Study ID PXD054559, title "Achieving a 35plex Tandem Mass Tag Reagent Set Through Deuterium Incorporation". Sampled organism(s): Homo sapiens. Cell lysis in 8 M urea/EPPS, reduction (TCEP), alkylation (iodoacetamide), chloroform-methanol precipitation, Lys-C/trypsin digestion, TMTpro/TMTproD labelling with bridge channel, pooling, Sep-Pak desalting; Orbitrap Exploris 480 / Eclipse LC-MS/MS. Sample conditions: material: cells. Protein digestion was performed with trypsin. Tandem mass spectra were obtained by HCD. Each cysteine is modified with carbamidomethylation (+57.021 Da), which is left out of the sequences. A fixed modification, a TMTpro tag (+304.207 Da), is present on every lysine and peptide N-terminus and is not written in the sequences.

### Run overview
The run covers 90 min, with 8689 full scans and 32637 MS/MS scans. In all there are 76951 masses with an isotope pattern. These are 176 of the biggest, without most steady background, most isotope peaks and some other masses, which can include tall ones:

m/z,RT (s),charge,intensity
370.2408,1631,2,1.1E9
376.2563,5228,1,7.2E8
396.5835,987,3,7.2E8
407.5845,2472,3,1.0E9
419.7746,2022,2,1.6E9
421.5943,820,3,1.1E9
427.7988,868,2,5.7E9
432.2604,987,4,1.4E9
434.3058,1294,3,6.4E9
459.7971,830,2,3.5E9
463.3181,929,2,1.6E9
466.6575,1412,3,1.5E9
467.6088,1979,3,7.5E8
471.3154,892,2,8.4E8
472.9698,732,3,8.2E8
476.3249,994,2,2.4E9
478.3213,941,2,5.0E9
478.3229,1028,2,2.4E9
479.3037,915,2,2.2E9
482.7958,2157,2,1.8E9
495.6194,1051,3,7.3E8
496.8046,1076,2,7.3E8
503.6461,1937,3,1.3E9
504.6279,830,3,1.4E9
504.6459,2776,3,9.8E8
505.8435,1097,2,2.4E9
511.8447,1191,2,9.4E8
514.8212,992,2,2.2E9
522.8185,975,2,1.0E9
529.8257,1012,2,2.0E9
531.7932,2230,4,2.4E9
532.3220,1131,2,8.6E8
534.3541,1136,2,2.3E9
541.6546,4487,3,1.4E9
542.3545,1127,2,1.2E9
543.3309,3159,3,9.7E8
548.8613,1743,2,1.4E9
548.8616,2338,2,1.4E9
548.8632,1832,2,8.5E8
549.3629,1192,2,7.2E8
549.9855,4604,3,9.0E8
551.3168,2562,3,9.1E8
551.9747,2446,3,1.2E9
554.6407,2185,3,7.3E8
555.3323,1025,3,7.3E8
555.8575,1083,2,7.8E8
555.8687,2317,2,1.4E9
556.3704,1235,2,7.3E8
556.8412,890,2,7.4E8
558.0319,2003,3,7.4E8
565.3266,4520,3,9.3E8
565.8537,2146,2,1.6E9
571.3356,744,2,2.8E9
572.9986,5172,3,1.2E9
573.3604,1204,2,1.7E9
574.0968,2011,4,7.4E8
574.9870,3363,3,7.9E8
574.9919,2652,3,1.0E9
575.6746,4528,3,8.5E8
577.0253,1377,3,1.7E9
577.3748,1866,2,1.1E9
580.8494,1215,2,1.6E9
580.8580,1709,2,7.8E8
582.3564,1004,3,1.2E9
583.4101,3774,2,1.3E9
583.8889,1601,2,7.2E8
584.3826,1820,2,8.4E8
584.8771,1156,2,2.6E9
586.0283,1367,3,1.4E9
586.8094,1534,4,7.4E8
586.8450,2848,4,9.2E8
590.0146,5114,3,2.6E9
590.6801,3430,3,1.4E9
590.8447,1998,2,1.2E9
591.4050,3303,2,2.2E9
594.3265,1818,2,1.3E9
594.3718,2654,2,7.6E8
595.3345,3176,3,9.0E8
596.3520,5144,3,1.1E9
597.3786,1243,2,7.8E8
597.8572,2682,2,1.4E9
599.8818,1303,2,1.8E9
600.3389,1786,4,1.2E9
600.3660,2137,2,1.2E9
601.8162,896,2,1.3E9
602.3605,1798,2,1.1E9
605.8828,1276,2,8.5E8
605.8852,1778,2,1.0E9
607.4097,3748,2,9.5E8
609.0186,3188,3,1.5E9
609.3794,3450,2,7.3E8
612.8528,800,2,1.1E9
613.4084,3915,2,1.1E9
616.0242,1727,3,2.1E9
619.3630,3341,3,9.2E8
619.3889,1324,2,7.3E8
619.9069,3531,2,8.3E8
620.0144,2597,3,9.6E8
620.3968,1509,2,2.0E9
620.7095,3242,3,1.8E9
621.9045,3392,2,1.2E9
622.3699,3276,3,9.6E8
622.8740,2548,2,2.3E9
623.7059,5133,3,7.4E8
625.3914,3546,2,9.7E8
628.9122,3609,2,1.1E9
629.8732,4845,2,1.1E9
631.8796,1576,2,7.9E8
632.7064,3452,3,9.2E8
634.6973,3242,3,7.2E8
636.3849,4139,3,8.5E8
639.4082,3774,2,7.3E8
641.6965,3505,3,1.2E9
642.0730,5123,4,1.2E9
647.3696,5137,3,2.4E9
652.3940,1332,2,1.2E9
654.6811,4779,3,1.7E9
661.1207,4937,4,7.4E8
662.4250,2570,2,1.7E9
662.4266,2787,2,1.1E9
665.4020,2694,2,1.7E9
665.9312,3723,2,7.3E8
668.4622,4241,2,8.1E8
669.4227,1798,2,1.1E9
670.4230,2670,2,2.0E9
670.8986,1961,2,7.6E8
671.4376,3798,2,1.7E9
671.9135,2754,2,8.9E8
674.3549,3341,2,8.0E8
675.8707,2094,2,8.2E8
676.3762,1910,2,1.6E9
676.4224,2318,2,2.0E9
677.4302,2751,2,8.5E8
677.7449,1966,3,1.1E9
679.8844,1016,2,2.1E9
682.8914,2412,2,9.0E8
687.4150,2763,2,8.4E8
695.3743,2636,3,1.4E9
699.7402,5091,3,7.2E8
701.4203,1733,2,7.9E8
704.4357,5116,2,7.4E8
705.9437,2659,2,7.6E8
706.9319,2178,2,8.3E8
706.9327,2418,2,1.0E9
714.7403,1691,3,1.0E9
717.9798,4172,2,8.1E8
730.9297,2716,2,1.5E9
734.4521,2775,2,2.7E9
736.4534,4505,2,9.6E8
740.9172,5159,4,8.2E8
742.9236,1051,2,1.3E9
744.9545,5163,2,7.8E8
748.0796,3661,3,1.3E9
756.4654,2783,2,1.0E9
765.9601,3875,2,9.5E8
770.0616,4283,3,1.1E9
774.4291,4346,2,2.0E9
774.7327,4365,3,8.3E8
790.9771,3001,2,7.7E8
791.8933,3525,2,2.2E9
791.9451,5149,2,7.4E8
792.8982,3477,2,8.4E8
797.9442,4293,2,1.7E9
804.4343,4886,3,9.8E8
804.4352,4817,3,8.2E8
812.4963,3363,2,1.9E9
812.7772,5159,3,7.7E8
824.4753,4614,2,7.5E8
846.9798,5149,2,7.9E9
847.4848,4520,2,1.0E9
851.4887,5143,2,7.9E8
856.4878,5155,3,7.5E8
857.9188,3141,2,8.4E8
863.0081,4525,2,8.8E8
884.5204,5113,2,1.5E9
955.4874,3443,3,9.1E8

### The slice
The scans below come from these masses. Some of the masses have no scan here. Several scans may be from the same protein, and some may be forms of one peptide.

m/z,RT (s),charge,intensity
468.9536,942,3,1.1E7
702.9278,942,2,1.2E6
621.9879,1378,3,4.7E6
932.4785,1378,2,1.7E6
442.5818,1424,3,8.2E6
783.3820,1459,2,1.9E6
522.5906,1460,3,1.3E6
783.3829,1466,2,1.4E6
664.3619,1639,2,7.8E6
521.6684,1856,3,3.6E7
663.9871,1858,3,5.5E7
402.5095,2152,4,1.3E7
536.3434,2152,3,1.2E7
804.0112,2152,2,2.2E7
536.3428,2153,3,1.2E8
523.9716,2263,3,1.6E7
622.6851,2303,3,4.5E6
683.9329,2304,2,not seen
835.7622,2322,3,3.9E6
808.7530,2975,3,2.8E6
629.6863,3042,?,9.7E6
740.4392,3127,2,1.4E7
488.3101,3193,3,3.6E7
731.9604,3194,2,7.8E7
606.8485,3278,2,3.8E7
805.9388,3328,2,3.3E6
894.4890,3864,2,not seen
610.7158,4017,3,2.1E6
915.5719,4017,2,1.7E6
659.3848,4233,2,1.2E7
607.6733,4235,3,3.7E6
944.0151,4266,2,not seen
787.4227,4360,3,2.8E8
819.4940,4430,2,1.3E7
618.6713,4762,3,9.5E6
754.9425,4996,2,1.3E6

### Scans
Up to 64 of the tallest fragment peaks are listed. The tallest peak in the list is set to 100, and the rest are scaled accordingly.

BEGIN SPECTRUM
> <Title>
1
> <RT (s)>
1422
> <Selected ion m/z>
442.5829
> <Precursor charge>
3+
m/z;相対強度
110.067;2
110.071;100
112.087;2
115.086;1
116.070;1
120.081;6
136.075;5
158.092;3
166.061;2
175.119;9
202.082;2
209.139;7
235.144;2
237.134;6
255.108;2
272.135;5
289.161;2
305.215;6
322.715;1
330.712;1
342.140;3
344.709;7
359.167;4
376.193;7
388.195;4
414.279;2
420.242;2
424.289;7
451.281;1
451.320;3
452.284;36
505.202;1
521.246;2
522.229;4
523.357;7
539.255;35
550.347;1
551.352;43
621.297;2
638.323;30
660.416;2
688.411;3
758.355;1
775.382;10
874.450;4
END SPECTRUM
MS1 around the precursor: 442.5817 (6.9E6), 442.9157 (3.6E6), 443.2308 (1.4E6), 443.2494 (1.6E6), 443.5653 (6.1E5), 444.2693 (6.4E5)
What each peak is:
175.119 y1 +R
289.161 y2 +N
376.193 y3 +S
539.255 y4 +Y
638.323 y5 +V
775.382 y6 +H
388.195 y6++
874.450 y7 +V
452.284 b1 +F
551.352 b2 +V
688.411 b3 +H
344.709 b3++
158.092 y1-NH3
272.135 y2-NH3
359.167 y3-NH3
521.246 y4-H2O
522.229 y4-NH3
621.297 y5-NH3
758.355 y6-NH3
424.289 a1
523.357 a2
660.416 a3
202.082 SN internal
209.139 VH-CO internal
237.134 VH internal
110.071 imm H
112.087 imm R-NH3
120.081 imm F
136.075 imm Y
305.215 intact tag
Plausible peptides:
  FVHVYSNR [0.99]
From: DnaJ homolog subfamily C member 16 (DNAJC16, Q9Y2G8)

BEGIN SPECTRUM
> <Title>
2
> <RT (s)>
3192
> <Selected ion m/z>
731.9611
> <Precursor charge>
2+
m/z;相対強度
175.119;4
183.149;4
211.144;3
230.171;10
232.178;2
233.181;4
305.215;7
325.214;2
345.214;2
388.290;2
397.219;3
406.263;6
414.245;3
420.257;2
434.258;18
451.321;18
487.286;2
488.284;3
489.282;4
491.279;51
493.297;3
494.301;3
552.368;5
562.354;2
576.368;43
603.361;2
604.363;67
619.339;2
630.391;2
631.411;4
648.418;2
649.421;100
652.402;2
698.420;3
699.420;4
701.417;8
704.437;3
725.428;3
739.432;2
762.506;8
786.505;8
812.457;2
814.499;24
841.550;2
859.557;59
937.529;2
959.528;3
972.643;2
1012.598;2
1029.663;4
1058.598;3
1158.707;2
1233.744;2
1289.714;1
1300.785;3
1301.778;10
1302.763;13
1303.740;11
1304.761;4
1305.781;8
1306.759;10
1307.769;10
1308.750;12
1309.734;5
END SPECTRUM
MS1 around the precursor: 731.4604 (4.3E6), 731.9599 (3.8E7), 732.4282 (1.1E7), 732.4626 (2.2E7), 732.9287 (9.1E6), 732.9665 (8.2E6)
What each peak is:
451.321 y1 +K
552.368 y2 +T
649.421 y3 +P
762.506 y4 +L
859.557 y5 +P
972.643 y6 +I
1029.663 y7 +G
434.258 b1 +E
491.279 b2 +G
604.363 b3 +I
701.417 b4 +P
814.499 b5 +L
1012.598 b7 +PT
631.411 y3-H2O
841.550 y5-H2O
406.263 a1
576.368 a3
786.505 a5
183.149 IP-CO internal
211.144 IP internal
305.215 intact tag
Plausible peptides:
  EGIPLPTK [0.99]
From: Large ribosomal subunit protein uL11m (MRPL11, Q9Y3B7)
Apparently also in the isolation window: TVFSPTLPAAR/2 at m/z 732.43, with y1 175.119, y4 414.245, b3 652.402, y7 725.428, b4 739.432, b6 937.529, y9 959.528, y10 1058.598

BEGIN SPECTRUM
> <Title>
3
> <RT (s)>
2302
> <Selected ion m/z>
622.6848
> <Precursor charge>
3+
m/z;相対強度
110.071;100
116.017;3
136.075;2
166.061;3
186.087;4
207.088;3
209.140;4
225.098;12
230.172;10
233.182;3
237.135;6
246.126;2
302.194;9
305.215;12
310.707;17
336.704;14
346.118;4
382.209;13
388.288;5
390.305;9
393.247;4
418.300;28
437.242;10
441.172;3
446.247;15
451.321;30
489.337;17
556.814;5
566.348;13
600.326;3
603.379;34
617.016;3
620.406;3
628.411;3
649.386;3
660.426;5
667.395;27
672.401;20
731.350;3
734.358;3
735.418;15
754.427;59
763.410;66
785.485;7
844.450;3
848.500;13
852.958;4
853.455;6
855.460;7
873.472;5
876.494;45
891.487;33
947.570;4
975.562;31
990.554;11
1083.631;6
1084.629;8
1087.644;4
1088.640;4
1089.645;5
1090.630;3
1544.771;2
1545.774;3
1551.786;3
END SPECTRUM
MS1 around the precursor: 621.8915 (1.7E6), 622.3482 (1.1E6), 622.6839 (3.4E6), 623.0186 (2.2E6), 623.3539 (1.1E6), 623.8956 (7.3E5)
What each peak is:
451.321 y1 +K
566.348 y2 +D
667.395 y3 +T
754.427 y4 +S
891.487 y5 +H
446.247 y5++
990.554 y6 +V
418.300 b1 +I
489.337 b2 +A
603.379 b3 +N
763.410 b4 +C
876.494 b5 +I
975.562 b6 +V
556.814 b7++ +H
600.326 b8++ +S
649.386 y3-H2O
873.472 y5-H2O
437.242 y5-H2O++
390.305 a1
735.418 a4
848.500 a5
947.570 a6
617.016 precursor-NH3+++
186.087 AN internal
207.088 HS-H2O internal
209.140 VH-CO internal
225.098 HS internal
237.135 VH internal
346.118 ANC internal
441.172 HSTD internal
110.071 imm H
305.215 intact tag
Plausible peptides:
  IANCIVHSTDK [0.99]
From: Serine/threonine-protein phosphatase 6 regulatory subunit 3 (PPP6R3, Q5H9R7)

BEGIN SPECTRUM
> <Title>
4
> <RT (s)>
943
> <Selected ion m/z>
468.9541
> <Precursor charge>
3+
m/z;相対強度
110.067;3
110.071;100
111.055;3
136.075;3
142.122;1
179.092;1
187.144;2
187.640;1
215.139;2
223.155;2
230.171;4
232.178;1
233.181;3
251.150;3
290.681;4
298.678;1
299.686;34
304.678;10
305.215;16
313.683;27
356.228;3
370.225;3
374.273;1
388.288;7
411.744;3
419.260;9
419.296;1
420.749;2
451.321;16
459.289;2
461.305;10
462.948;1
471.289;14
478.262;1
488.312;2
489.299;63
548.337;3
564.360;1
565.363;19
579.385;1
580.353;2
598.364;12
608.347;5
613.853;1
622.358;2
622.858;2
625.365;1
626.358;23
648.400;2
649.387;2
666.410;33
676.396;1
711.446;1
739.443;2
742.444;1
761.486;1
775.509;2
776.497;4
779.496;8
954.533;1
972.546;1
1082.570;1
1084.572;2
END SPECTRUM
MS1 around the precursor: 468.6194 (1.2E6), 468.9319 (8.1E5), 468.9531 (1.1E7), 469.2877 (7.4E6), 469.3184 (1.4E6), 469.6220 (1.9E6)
What each peak is:
451.321 y1 +K
565.363 y2 +N
666.410 y3 +T
779.496 y4 +L
489.299 b2 +PS
626.358 b3 +H
313.683 b3++
739.443 b4 +L
370.225 b4++
420.749 b5++ +T
954.533 b6 +N
548.337 y2-NH3
648.400 y3-H2O
649.387 y3-NH3
761.486 y4-H2O
471.289 b2-H2O
608.347 b3-H2O
304.678 b3-H2O++
411.744 b5-H2O++
374.273 a1
461.305 a2
598.364 a3
711.446 a4
462.948 precursor-H2O+++
187.144 LT-CO internal
215.139 LT internal
223.155 HL-CO internal
251.150 HL internal
110.071 imm H
305.215 intact tag
Plausible peptides:
  PSHLTNK [0.98]
From: Protein disulfide-isomerase A3 (PDIA3, P30101)

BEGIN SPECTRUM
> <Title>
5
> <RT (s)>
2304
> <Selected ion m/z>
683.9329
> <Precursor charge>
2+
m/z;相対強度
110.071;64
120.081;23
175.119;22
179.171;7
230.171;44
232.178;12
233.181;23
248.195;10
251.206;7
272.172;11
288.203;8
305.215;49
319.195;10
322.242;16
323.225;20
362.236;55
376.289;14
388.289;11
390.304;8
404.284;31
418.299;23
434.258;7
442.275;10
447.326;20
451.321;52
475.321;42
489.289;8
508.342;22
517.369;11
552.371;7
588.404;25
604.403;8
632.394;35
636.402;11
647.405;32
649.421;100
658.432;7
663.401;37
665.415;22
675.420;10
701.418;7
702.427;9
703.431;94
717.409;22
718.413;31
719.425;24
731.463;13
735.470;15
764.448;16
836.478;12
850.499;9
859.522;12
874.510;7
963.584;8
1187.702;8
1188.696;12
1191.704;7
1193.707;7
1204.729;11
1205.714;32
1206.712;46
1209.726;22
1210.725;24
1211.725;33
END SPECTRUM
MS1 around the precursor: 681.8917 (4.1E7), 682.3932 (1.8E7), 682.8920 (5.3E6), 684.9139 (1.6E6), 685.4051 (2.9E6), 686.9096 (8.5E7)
What each peak is:
451.321 y1 +K
508.342 y2 +G
636.402 y3 +Q
735.470 y4 +V
850.499 y5 +D
963.584 y6 +I
404.284 b1 +V
517.369 b2 +I
632.394 b3 +D
731.463 b4 +V
859.522 b5 +Q
376.289 a1
604.403 a3
675.420 precursor-NH3++
305.215 intact tag
Plausible peptides:
  VIDVQGK [0.99]
From: Sorting nexin-25 (SNX25, Q9H3E2)

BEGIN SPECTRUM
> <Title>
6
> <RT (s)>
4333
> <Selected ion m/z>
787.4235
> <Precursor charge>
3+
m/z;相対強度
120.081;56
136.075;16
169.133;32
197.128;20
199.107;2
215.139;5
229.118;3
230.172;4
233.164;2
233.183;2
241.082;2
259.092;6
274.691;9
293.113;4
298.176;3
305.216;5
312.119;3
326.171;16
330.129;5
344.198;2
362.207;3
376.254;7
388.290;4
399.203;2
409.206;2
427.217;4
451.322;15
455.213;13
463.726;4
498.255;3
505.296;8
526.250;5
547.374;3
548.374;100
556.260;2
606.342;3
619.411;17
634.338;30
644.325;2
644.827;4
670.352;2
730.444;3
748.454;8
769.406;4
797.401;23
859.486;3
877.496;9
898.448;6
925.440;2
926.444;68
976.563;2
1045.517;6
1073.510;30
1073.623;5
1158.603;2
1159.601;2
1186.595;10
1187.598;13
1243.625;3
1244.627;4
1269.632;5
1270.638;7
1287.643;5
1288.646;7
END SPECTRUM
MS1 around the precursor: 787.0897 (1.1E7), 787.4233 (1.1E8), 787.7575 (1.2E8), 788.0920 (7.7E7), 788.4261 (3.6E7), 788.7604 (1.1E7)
What each peak is:
451.322 y1 +K
548.374 y2 +P
274.691 y2++
619.411 y3 +A
748.454 y4 +E
877.496 y5 +E
976.563 y6 +V
1073.623 y7 +P
376.254 b1 +A
505.296 b2 +E
634.338 b3 +E
797.401 b4 +Y
926.444 b5 +E
1073.510 b6 +F
1186.595 b7 +L
1287.643 b8 +T
730.444 y4-H2O
859.486 y5-H2O
1269.632 b8-H2O
606.342 a3
769.406 a4
898.448 a5
1045.517 a6
1158.603 a7
169.133 PV-CO internal
197.128 PV internal
199.107 TP internal
215.139 LT internal
229.118 VE internal
241.082 EE-H2O internal
259.092 EE internal
293.113 EY internal
298.176 TPV internal
312.119 EEA-H2O internal
326.171 PVE internal
330.129 EEA internal
344.198 FLT-H2O internal
362.207 FLT internal
427.217 TPVE internal
455.213 PVEE internal
526.250 PVEEA internal
120.081 imm F
136.075 imm Y
305.216 intact tag
1159.601 a7 M+1
1187.598 b7 M+1
1270.638 b8-H2O M+1
1288.646 b8 M+1
Plausible peptides:
  AEEYEFLTPVEEAPK [0.99]
From: Rho GDP-dissociation inhibitor 1 (ARHGDIA, P52565)

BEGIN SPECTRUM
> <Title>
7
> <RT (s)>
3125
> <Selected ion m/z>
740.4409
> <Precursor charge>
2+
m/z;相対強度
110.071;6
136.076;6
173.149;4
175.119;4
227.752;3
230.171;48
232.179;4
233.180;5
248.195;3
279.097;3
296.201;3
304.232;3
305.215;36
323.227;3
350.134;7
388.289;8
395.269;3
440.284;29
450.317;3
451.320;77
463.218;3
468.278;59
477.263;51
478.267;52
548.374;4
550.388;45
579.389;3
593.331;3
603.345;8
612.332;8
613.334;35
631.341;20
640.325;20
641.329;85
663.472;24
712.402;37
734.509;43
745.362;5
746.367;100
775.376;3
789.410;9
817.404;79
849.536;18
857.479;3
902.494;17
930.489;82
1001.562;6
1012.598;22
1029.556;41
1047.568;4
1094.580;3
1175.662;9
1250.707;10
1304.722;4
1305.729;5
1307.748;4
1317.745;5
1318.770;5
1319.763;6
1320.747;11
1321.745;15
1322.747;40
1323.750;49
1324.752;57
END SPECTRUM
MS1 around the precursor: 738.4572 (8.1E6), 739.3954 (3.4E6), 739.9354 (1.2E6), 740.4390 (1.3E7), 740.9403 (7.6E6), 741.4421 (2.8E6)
What each peak is:
451.320 y1 +K
550.388 y2 +V
663.472 y3 +L
734.509 y4 +A
849.536 y5 +D
1012.598 y6 +Y
468.278 b1 +Y
631.341 b2 +Y
746.367 b3 +D
817.404 b4 +A
930.489 b5 +L
1029.556 b6 +V
613.334 b2-H2O
440.284 a1
603.345 a2
789.410 a4
902.494 a5
1001.562 a6
279.097 YD internal
350.134 YDA internal
463.218 YDAL internal
136.076 imm Y
305.215 intact tag
Plausible peptides:
  YYDALVK [0.99]
From: Ras GTPase-activating-like protein IQGAP2 (IQGAP2, Q13576)

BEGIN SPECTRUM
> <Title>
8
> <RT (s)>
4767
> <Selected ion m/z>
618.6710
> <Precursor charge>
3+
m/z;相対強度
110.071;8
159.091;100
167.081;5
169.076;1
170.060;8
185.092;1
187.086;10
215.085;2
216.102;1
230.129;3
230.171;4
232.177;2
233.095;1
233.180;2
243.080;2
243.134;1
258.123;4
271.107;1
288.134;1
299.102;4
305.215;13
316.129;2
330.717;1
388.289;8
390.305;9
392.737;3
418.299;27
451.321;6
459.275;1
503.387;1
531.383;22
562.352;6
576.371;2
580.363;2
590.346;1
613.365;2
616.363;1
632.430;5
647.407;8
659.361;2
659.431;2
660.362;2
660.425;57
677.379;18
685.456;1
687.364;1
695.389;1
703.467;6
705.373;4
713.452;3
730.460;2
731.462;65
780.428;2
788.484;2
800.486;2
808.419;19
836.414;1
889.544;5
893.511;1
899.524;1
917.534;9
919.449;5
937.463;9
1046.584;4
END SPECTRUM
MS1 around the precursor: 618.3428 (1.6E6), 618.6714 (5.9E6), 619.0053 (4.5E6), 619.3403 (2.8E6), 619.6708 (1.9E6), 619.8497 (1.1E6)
What each peak is:
451.321 y1 +K
580.363 y2 +E
677.379 y3 +N[-17.0265]
808.419 y4 +M
937.463 y5 +E
418.299 b1 +I
531.383 b2 +L
660.425 b3 +E
731.462 b4 +A
917.534 b5 +W
1046.584 b6 +E
562.352 y2-H2O
919.449 y5-H2O
713.452 b4-H2O
899.524 b5-H2O
390.305 a1
503.387 a2
632.430 a3
703.467 a4
889.544 a5
230.129 AW-CO internal
243.134 LE internal
258.123 AW internal
288.134 WE-CO internal
316.129 WE internal
159.091 imm W
305.215 intact tag
Plausible peptides:
  ILEAWEMN[-17.0265]EK [0.75]
From: Serine/threonine-protein phosphatase 6 regulatory subunit 3 (PPP6R3, Q5H9R7), if the peptide is right

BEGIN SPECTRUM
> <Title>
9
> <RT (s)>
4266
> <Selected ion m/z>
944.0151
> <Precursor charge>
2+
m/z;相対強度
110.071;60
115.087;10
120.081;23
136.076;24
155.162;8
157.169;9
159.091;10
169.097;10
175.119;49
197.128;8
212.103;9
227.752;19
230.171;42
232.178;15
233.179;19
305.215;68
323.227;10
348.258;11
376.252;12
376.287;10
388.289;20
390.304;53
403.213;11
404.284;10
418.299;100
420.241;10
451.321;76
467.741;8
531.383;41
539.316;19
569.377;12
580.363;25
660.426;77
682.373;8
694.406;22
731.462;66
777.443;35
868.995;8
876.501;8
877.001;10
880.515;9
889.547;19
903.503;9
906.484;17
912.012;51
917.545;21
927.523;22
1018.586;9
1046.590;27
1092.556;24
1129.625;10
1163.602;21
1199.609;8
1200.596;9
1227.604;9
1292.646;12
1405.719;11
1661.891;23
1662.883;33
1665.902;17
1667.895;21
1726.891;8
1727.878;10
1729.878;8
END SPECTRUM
What each peak is:
451.321 y1 +K
580.363 y2 +E
694.406 y3 +N
1227.604 y7
418.299 b1 +I
531.383 b2 +L
660.426 b3 +E
731.462 b4 +A
917.545 b5 +W
1046.590 b6 +E
777.443 y4-CH4SO
906.484 y5-CH4SO
1163.602 y7-CH4SO
1292.646 y8-CH4SO
1129.625 b7-CH4SO
390.304 a1
889.547 a5
1018.586 a6
912.012 precursor-CH4SO++
159.091 imm W
305.215 intact tag
Plausible peptides:
  ILEAWEM[+15.9949]NEK [0.99]
From: Serine/threonine-protein phosphatase 6 regulatory subunit 3 (PPP6R3, Q5H9R7)

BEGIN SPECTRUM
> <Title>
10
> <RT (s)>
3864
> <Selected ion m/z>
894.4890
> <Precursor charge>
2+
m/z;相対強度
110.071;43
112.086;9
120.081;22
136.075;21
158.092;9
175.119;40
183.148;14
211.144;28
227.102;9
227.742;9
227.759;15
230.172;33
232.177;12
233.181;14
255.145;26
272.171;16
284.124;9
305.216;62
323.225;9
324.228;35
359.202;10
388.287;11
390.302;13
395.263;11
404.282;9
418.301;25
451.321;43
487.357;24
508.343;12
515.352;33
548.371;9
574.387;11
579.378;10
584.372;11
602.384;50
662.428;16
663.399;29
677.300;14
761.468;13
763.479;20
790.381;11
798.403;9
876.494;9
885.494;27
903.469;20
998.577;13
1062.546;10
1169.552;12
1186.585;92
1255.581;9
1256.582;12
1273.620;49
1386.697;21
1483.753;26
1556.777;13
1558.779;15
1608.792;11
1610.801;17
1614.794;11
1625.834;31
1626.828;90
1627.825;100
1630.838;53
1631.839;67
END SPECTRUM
What each peak is:
175.119 y1 +R
272.171 y2 +P
359.202 y3 +S
677.300 y6 +GCT
790.381 y7 +L
903.469 y8 +I
1186.585 y11 +PGE
1273.620 y12 +S
1386.697 y13 +L
515.352 b2 +PL
602.384 b3 +S
885.494 b6 +PGE
998.577 b7 +I
158.092 y1-NH3
255.145 y2-NH3
1169.552 y11-NH3
1256.582 y12-NH3
584.372 b3-H2O
487.357 a2
574.387 a3
284.124 PGE internal
112.086 imm R-NH3
Plausible peptides:
  PLSPGEILGCTSPR [0.99]
From: 2-(3-amino-3-carboxypropyl)histidine synthase subunit 1 (DPH1, Q9BZG8)

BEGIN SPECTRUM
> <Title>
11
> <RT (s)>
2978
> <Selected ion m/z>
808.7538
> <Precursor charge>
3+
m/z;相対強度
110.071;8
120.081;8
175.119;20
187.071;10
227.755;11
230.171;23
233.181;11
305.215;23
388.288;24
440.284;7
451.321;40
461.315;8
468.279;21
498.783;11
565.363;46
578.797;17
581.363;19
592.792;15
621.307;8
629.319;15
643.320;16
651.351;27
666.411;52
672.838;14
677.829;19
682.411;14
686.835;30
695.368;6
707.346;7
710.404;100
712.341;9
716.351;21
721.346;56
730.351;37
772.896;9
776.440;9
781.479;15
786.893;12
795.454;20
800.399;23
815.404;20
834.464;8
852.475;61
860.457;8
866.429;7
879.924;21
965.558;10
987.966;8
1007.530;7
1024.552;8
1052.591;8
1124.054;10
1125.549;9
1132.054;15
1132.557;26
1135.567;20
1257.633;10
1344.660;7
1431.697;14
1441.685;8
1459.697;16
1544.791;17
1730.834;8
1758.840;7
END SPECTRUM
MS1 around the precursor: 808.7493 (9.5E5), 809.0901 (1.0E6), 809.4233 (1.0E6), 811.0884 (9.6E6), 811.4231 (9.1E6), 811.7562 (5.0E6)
What each peak is:
451.321 y1 +K
565.363 y2 +N
666.411 y3 +T
795.454 y4 +E
852.475 y5 +G
965.558 y6 +L
1052.591 y7 +S
461.315 b1 +R
776.440 b3 +WE
1024.552 b5 +TF
592.792 b6++ +C
643.320 b7++ +T
686.835 b8++ +S
1459.697 b9 +S
730.351 b9++
786.893 b10++ +L
815.404 b11++ +G
1758.840 b12 +E
879.924 b12++
834.464 y5-H2O
860.457 b4-NH3
1007.530 b5-NH3
677.829 b8-H2O++
1441.685 b9-H2O
721.346 b9-H2O++
1431.697 a9
187.071 GE internal
120.081 imm F
305.215 intact tag
Plausible peptides:
  RWETFCTSSLGETNK [0.99]
From: Serine/threonine-protein phosphatase 6 regulatory subunit 3 (PPP6R3, Q5H9R7)

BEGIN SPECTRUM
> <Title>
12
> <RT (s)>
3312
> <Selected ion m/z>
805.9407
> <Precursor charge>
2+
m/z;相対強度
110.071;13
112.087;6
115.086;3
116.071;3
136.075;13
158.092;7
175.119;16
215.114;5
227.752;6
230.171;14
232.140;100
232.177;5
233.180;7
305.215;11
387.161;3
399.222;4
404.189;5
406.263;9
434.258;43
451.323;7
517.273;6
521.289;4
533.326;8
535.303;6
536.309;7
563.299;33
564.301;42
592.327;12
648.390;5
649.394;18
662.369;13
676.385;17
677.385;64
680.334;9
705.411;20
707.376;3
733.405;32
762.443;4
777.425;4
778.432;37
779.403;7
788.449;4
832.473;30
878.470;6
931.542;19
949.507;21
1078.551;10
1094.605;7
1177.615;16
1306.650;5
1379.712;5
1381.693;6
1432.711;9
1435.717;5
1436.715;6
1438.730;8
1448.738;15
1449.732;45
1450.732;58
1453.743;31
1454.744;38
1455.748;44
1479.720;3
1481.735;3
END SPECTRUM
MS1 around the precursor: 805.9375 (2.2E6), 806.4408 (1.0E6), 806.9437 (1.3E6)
What each peak is:
175.119 y1 +R
232.140 y2 +G
404.189 y4 +GD
517.273 y5 +L
680.334 y6 +Y
779.403 y7 +V
878.470 y8 +V
949.507 y9 +A
1078.551 y10 +E
1177.615 y11 +V
434.258 b1 +E
533.326 b2 +V
662.369 b3 +E
733.405 b4 +A
832.473 b5 +V
931.542 b6 +V
1094.605 b7 +Y
158.092 y1-NH3
215.114 y2-NH3
387.161 y4-NH3
406.263 a1
705.411 a4
399.222 VEAV internal
112.087 imm R-NH3
136.075 imm Y
305.215 intact tag
Plausible peptides:
  EVEAVVYLGDGR [0.99]
From: 2-(3-amino-3-carboxypropyl)histidine synthase subunit 1 (DPH1, Q9BZG8)

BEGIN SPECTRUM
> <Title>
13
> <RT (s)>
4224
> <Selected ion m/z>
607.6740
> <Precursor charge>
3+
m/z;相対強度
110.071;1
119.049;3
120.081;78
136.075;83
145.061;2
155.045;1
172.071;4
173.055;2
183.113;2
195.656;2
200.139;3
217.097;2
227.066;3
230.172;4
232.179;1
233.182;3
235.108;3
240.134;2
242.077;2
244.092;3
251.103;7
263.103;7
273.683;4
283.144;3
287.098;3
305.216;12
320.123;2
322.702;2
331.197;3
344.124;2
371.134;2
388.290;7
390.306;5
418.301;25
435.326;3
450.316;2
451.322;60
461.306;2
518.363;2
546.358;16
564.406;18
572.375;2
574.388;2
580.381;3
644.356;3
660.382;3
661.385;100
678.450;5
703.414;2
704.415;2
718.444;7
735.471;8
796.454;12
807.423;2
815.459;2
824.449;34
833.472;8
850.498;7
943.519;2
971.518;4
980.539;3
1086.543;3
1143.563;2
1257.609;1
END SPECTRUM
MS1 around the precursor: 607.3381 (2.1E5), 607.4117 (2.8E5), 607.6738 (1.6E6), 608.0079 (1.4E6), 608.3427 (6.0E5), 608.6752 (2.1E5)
What each peak is:
451.322 y1 +K
564.406 y2 +L
678.450 y3 +N
735.471 y4 +G
850.498 y5 +D
418.301 b1 +L
546.358 b2 +Q
661.385 b3 +D
824.449 b4 +Y
971.518 b5 +F
1086.543 b6 +D
1143.563 b7 +G
1257.609 b8 +N
718.444 y4-NH3
833.472 y5-NH3
980.539 y6-NH3
644.356 b3-NH3
807.423 b4-NH3
390.306 a1
518.363 a2
796.454 a4
943.519 a5
145.061 DG-CO internal
172.071 GN internal
173.055 DG internal
235.108 FD-CO internal
244.092 QD internal
263.103 FD internal
287.098 DGN internal
320.123 FDG internal
120.081 imm F
136.075 imm Y
305.216 intact tag
Plausible peptides:
  LQDYFDGNLK [0.99]
From: Protein disulfide-isomerase A3 (PDIA3, P30101)

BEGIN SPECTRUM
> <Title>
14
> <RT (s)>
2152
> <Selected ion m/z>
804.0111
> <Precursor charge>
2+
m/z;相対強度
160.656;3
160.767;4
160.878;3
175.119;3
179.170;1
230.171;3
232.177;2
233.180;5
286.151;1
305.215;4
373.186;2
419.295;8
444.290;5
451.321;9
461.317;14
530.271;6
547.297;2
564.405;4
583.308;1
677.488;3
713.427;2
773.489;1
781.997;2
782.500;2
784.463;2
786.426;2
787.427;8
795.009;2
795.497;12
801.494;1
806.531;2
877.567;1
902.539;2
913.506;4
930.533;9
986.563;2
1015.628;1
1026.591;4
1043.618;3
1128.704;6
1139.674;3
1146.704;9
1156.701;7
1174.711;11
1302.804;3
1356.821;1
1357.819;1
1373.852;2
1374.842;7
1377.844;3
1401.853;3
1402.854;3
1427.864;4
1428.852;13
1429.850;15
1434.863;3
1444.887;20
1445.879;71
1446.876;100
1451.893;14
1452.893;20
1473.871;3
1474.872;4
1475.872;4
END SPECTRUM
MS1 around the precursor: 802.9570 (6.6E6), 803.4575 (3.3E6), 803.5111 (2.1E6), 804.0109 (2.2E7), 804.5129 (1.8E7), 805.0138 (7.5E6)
What each peak is:
451.321 y1 +K
564.405 y2 +L
677.488 y3 +L
806.531 y4 +E
877.567 y5 +A
1146.704 y8 +PTA
461.317 b1 +R
801.494 b5
930.533 b6 +E
1043.618 b7 +L
1156.701 b8 +L
1128.704 y8-H2O
713.427 b4-NH3
784.463 b5-NH3
913.506 b6-NH3
1026.591 b7-NH3
1139.674 b8-NH3
902.539 a6
1015.628 a7
795.009 precursor-H2O++
795.497 precursor-NH3++
583.308 PTAAEL internal
305.215 intact tag
Plausible peptides:
  RPTAAELLK [0.99]
From: STE20/SPS1-related proline-alanine-rich protein kinase (STK39, Q9UEW8)

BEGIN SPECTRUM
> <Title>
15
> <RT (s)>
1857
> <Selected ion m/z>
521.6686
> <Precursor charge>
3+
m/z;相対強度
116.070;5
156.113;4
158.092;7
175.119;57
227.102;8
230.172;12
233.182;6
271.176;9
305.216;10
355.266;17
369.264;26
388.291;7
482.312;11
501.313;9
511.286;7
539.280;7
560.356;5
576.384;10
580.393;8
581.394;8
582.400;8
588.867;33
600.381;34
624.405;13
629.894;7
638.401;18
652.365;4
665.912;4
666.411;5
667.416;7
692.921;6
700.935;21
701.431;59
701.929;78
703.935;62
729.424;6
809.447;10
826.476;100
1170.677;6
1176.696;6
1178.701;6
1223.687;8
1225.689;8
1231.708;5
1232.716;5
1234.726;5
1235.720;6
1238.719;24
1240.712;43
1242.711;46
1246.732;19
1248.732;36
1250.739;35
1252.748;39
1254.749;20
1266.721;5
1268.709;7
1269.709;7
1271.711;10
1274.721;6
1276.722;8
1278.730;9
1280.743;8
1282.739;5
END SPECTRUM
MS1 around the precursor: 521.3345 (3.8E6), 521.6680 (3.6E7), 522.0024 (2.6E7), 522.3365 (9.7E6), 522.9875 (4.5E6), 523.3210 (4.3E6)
What each peak is:
175.119 y1 +R
501.313 y5
600.381 y6 +V
729.424 y7 +E
826.476 y8 +P
369.264 b1++ +K
482.312 b3++ +PE
560.356 b5++ +VG
588.867 b6++ +G
638.401 b7++ +V
158.092 y1-NH3
271.176 y2-NH3
809.447 y8-NH3
629.894 b7-NH3++
539.280 PEVGGV internal
305.216 intact tag
Plausible peptides:
  KPEVGGVIR [0.99]
From: Large ribosomal subunit protein uL11m (MRPL11, Q9Y3B7)

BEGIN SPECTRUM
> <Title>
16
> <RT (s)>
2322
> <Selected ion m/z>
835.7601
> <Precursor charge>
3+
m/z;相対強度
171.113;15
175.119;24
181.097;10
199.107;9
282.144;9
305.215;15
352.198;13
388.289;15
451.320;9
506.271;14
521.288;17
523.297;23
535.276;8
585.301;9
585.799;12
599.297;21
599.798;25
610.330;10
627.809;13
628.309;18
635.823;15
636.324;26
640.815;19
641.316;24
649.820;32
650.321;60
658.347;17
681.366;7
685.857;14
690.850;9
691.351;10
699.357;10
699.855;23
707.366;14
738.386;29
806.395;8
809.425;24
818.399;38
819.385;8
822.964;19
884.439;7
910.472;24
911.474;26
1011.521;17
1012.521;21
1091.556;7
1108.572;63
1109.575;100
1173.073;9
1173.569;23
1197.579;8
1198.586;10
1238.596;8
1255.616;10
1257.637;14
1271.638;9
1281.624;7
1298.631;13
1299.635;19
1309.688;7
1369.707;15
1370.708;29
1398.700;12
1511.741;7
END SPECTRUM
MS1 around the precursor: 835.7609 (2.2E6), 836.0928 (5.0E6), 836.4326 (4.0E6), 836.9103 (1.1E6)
What each peak is:
175.119 y1 +R
523.297 y5
610.330 y6 +S
681.366 y7 +A
738.386 y8 +G
809.425 y9 +A
910.472 y10 +T
1011.521 y11 +T
1108.572 y12 +P
1197.579 b6
599.297 b6++
1298.631 b7 +T
649.820 b7++
699.357 b8++ +V
884.439 b12++
352.198 y3-NH3
640.815 b7-H2O++
305.215 intact tag
599.798 b6++ M+1
641.316 b7-H2O++ M+1
911.474 y10 M+1
1012.521 y11 M+1
1198.586 b6 M+1
1299.635 b7 M+1
Plausible peptides:
  RYWEEETVPTTAGASPGPPR [0.99]
From: WD repeat-containing protein 46 (WDR46, O15213)

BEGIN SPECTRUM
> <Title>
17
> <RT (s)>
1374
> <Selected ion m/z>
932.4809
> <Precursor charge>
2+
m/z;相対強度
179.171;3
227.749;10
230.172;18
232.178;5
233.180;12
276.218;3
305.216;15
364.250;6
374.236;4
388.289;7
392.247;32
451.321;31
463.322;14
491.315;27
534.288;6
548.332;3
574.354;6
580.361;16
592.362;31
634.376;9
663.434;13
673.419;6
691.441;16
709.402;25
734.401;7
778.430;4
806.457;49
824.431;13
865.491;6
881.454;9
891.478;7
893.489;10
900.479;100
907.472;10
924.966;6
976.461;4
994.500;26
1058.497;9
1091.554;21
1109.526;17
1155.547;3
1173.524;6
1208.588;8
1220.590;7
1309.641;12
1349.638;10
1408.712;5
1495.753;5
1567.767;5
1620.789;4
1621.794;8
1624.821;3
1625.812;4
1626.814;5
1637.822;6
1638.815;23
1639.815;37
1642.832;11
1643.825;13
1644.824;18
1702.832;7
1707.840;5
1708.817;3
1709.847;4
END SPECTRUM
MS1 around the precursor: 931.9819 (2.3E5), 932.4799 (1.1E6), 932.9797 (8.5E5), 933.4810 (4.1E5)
What each peak is:
451.321 y1 +K
580.361 y2 +E
709.402 y3 +E
824.431 y4 +D
1058.497 y6 +SM[+15.9949]
1173.524 y7 +D
392.247 b1 +S
491.315 b2 +V
592.362 b3 +T
806.457 b5 +VD
893.489 b6 +S
1155.547 b8 +M[+15.9949]D
907.472 y5-CH4SO
994.500 y6-CH4SO
1109.526 y7-CH4SO
1208.588 y8-CH4SO
1309.641 y9-CH4SO
1408.712 y10-CH4SO
574.354 b3-H2O
673.419 b4-H2O
1091.554 b8-CH4SO
1220.590 b9-CH4SO
1349.638 b10-CH4SO
364.250 a1
463.322 a2
865.491 a6
900.479 precursor-CH4SO++
305.216 intact tag
Plausible peptides:
  SVTVDSM[+15.9949]DEEK [0.99]
From: Transcription initiation factor IIE subunit beta (GTF2E2, P29084)

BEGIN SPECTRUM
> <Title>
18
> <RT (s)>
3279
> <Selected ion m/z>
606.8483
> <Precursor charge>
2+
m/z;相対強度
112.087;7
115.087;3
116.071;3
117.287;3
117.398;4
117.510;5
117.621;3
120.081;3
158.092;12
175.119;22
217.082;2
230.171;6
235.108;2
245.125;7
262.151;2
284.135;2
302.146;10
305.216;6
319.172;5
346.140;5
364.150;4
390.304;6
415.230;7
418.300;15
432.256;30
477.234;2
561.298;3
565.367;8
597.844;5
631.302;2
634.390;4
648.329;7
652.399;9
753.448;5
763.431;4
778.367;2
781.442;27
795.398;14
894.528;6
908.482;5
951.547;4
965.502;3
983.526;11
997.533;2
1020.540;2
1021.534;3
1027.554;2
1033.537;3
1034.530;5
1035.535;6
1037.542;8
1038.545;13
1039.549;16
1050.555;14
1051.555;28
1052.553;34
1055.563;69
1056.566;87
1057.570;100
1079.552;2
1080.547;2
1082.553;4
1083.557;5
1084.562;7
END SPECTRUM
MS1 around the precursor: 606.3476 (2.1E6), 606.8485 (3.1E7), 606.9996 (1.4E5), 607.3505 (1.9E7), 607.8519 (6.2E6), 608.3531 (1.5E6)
What each peak is:
175.119 y1 +R
262.151 y2 +S
319.172 y3 +G
432.256 y4 +L
561.298 y5 +E
648.329 y6 +S
795.398 y7 +F
418.300 b1 +L
565.367 b2 +F
652.399 b3 +S
781.442 b4 +E
894.528 b5 +L
951.547 b6 +G
158.092 y1-NH3
245.125 y2-NH3
302.146 y3-NH3
415.230 y4-NH3
631.302 y6-NH3
778.367 y7-NH3
634.390 b3-H2O
763.431 b4-H2O
390.304 a1
753.448 a4
597.844 precursor-H2O++
346.140 FSE-H2O internal
364.150 FSE internal
477.234 FSEL internal
112.087 imm R-NH3
120.081 imm F
305.216 intact tag
Plausible peptides:
  LFSELGSR [0.99]
From: Protein FAM3A (FAM3A, P98173)

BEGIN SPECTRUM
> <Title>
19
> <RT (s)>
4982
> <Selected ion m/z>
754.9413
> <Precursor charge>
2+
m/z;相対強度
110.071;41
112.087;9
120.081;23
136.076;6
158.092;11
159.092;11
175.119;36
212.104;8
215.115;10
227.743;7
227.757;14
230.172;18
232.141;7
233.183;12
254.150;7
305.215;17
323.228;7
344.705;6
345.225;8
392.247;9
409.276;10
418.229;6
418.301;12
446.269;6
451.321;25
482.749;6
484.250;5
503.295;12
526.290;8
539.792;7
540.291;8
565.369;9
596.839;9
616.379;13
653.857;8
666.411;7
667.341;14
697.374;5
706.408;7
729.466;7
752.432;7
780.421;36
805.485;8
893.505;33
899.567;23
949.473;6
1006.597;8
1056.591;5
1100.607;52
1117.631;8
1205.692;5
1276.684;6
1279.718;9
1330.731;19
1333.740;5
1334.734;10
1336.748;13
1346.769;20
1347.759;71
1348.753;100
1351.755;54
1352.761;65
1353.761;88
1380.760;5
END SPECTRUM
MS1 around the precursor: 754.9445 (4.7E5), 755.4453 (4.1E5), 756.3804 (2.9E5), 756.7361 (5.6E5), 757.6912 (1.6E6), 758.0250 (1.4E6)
What each peak is:
175.119 y1 +R
232.141 y2 +G
345.225 y3 +L
446.269 y4 +T
503.295 y5 +G
616.379 y6 +L
729.466 y7 +I
899.567 y9 +GL
1117.631 y10 +W[+31.9898]
392.247 b1 +S
667.341 b3 +W[+31.9898]G
780.421 b4 +L
893.505 b5 +I
1006.597 b6 +L
158.092 y1-NH3
215.115 y2-NH3
1100.607 y10-NH3
752.432 a4
112.087 imm R-NH3
159.092 imm W
305.215 intact tag
Plausible peptides:
  SW[+31.9898]GLILGTLGR [0.90]
From: 2-(3-amino-3-carboxypropyl)histidine synthase subunit 1 (DPH1, Q9BZG8)

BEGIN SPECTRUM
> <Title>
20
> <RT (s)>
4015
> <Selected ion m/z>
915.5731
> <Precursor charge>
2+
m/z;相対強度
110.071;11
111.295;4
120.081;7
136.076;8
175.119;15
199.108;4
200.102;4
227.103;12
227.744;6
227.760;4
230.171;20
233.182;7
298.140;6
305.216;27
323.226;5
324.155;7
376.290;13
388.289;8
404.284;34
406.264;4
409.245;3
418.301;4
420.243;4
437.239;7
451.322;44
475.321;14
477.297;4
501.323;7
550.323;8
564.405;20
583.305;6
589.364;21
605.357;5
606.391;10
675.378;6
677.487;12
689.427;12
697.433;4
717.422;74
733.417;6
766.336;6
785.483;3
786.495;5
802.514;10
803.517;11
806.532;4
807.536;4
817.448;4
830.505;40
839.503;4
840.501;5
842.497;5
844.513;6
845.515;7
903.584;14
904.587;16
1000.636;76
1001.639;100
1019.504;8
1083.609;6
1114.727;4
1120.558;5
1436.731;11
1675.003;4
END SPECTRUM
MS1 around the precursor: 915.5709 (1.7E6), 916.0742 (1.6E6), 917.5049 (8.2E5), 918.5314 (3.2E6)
What each peak is:
451.322 y1 +K
564.405 y2 +L
677.487 y3 +I
806.532 y4 +E
903.584 y5 +P
1000.636 y6 +P
404.284 b1 +V
475.321 b2 +A
589.364 b3 +N
717.422 b4 +Q
830.505 b5 +I
376.290 a1
689.427 a4
802.514 a5
199.108 PE-CO internal
227.103 PE internal
324.155 PPE internal
437.239 IPPE internal
550.323 PPEIL internal
305.216 intact tag
904.587 y5 M+1
Plausible peptides:
  VANQIPPEILK [0.99]
From: 2-(3-amino-3-carboxypropyl)histidine synthase subunit 1 (DPH1, Q9BZG8)

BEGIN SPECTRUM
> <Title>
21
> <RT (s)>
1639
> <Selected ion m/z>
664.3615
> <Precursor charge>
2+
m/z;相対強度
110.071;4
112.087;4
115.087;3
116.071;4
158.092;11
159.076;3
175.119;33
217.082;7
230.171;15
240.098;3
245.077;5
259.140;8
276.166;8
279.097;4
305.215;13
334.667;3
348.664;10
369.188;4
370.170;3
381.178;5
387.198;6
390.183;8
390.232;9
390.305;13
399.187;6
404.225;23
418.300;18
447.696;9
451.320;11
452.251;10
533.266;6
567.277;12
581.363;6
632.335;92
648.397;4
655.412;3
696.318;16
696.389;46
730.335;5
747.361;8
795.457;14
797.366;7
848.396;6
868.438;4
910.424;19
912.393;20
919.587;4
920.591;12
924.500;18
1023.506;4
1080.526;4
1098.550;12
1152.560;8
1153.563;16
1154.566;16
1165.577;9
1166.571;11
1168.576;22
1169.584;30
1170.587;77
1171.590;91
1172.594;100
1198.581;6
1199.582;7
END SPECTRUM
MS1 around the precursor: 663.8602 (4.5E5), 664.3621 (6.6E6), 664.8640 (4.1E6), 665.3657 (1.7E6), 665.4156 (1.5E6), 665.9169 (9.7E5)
What each peak is:
175.119 y1 +R
276.166 y2 +T
404.225 y3 +Q
533.266 y4 +E
632.335 y5 +V
747.361 y6 +D
910.424 y7 +Y
418.300 b1 +I
581.363 b2 +Y
696.389 b3 +D
795.457 b4 +V
924.500 b5 +E
158.092 y1-NH3
259.140 y2-NH3
387.198 y3-NH3
730.335 y6-NH3
390.305 a1
112.087 imm R-NH3
305.215 intact tag
Plausible peptides:
  IYDVEQTR [0.99]
From: Ras GTPase-activating-like protein IQGAP2 (IQGAP2, Q13576)

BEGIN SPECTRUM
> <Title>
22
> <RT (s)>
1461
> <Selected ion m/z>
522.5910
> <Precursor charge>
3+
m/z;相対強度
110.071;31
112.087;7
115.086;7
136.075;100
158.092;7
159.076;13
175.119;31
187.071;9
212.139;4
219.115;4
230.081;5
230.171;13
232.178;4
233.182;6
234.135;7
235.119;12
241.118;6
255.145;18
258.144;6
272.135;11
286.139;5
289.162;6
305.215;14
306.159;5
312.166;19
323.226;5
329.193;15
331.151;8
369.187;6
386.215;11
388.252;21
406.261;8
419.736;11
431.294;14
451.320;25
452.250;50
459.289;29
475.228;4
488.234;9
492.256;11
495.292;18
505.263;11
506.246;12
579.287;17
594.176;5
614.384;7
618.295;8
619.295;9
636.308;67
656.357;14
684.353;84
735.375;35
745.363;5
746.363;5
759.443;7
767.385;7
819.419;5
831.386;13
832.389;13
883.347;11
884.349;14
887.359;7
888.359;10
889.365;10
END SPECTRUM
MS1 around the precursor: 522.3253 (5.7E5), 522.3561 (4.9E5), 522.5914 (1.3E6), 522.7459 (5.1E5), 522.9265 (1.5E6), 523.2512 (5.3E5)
What each peak is:
175.119 y1 +R
329.193 y3 +GP
492.256 y4 +Y
579.287 y5 +S
636.308 y6 +G
735.375 y7 +V
406.261 b1 +T
684.353 b3 +DY
831.386 b4 +M[+15.9949]
158.092 y1-NH3
255.145 y2-NH3
312.166 y3-NH3
475.228 y4-NH3
618.295 y6-H2O
767.385 b4-CH4SO
656.357 a3
112.087 imm R-NH3
136.075 imm Y
305.215 intact tag
832.389 b4 M+1
Plausible peptides:
  TDYM[+15.9949]VGSYGPR [0.99]
From: Rho GDP-dissociation inhibitor 1 (ARHGDIA, P52565)

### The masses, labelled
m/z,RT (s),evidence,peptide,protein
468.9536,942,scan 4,PSHLTNK,PDIA3
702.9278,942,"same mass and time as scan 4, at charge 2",PSHLTNK,PDIA3
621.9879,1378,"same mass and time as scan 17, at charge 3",SVTVDSM[+15.9949]DEEK,GTF2E2
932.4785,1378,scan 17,SVTVDSM[+15.9949]DEEK,GTF2E2
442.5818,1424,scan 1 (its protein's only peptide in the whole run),FVHVYSNR,DNAJC16 (rests on one peptide)
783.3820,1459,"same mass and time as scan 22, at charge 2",TDYM[+15.9949]VGSYGPR,ARHGDIA
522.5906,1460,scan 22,TDYM[+15.9949]VGSYGPR,ARHGDIA
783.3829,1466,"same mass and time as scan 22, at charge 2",TDYM[+15.9949]VGSYGPR,ARHGDIA
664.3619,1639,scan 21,IYDVEQTR,IQGAP2
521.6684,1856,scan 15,KPEVGGVIR,MRPL11
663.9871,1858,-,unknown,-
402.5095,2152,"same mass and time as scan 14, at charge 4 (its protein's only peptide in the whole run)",RPTAAELLK,STK39 (rests on one peptide)
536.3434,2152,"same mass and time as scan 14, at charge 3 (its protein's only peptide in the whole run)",RPTAAELLK,STK39 (rests on one peptide)
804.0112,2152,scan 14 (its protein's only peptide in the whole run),RPTAAELLK,STK39 (rests on one peptide)
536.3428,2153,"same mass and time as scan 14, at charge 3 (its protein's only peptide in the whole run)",RPTAAELLK,STK39 (rests on one peptide)
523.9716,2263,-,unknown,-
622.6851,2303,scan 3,IANCIVHSTDK,PPP6R3
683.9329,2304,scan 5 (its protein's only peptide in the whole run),VIDVQGK,SNX25 (rests on one peptide)
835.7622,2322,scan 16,RYWEEETVPTTAGASPGPPR,WDR46
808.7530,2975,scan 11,RWETFCTSSLGETNK,PPP6R3
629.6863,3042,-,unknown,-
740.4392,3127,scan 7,YYDALVK,IQGAP2
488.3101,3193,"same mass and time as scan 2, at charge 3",EGIPLPTK,MRPL11
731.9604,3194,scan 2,EGIPLPTK,MRPL11
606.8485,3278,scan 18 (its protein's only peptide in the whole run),LFSELGSR,FAM3A (rests on one peptide)
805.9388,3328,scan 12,EVEAVVYLGDGR,DPH1
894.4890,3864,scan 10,PLSPGEILGCTSPR,DPH1
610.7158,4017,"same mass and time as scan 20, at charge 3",VANQIPPEILK,DPH1
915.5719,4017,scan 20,VANQIPPEILK,DPH1
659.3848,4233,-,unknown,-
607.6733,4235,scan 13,LQDYFDGNLK,PDIA3
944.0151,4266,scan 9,ILEAWEM[+15.9949]NEK,PPP6R3
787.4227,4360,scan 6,AEEYEFLTPVEEAPK,ARHGDIA
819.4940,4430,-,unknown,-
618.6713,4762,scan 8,ILEAWEMN[-17.0265]EK (uncertain),"PPP6R3, if the peptide is right"
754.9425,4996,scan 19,SW[+31.9898]GLILGTLGR,DPH1

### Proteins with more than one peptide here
- Scans 2 and 15: 2 peptides of Large ribosomal subunit protein uL11m (MRPL11, Q9Y3B7). These scans cover residues 13-21 and 62-69 of its 192 residues.
- Scans 3, 9 and 11: 3 peptides of Serine/threonine-protein phosphatase 6 regulatory subunit 3 (PPP6R3, Q5H9R7). These scans cover residues 437-446, 464-474 and 495-509 of its 873 residues. Scan 8 may belong here too.
- Scans 4 and 13: 2 peptides of Protein disulfide-isomerase A3 (PDIA3, P30101). These scans cover residues 208-214 and 353-362 of its 505 residues.
- Scans 6 and 22: 2 peptides of Rho GDP-dissociation inhibitor 1 (ARHGDIA, P52565). These scans cover residues 142-167 of its 204 residues.
- Scans 7 and 21: 2 peptides of Ras GTPase-activating-like protein IQGAP2 (IQGAP2, Q13576). These scans cover residues 92-99 and 579-585 of its 1575 residues.
- Scans 10, 12, 19 and 20: 4 peptides of 2-(3-amino-3-carboxypropyl)histidine synthase subunit 1 (DPH1, Q9BZG8). These scans cover residues 28-38, 205-218, 222-233 and 284-294 of its 438 residues.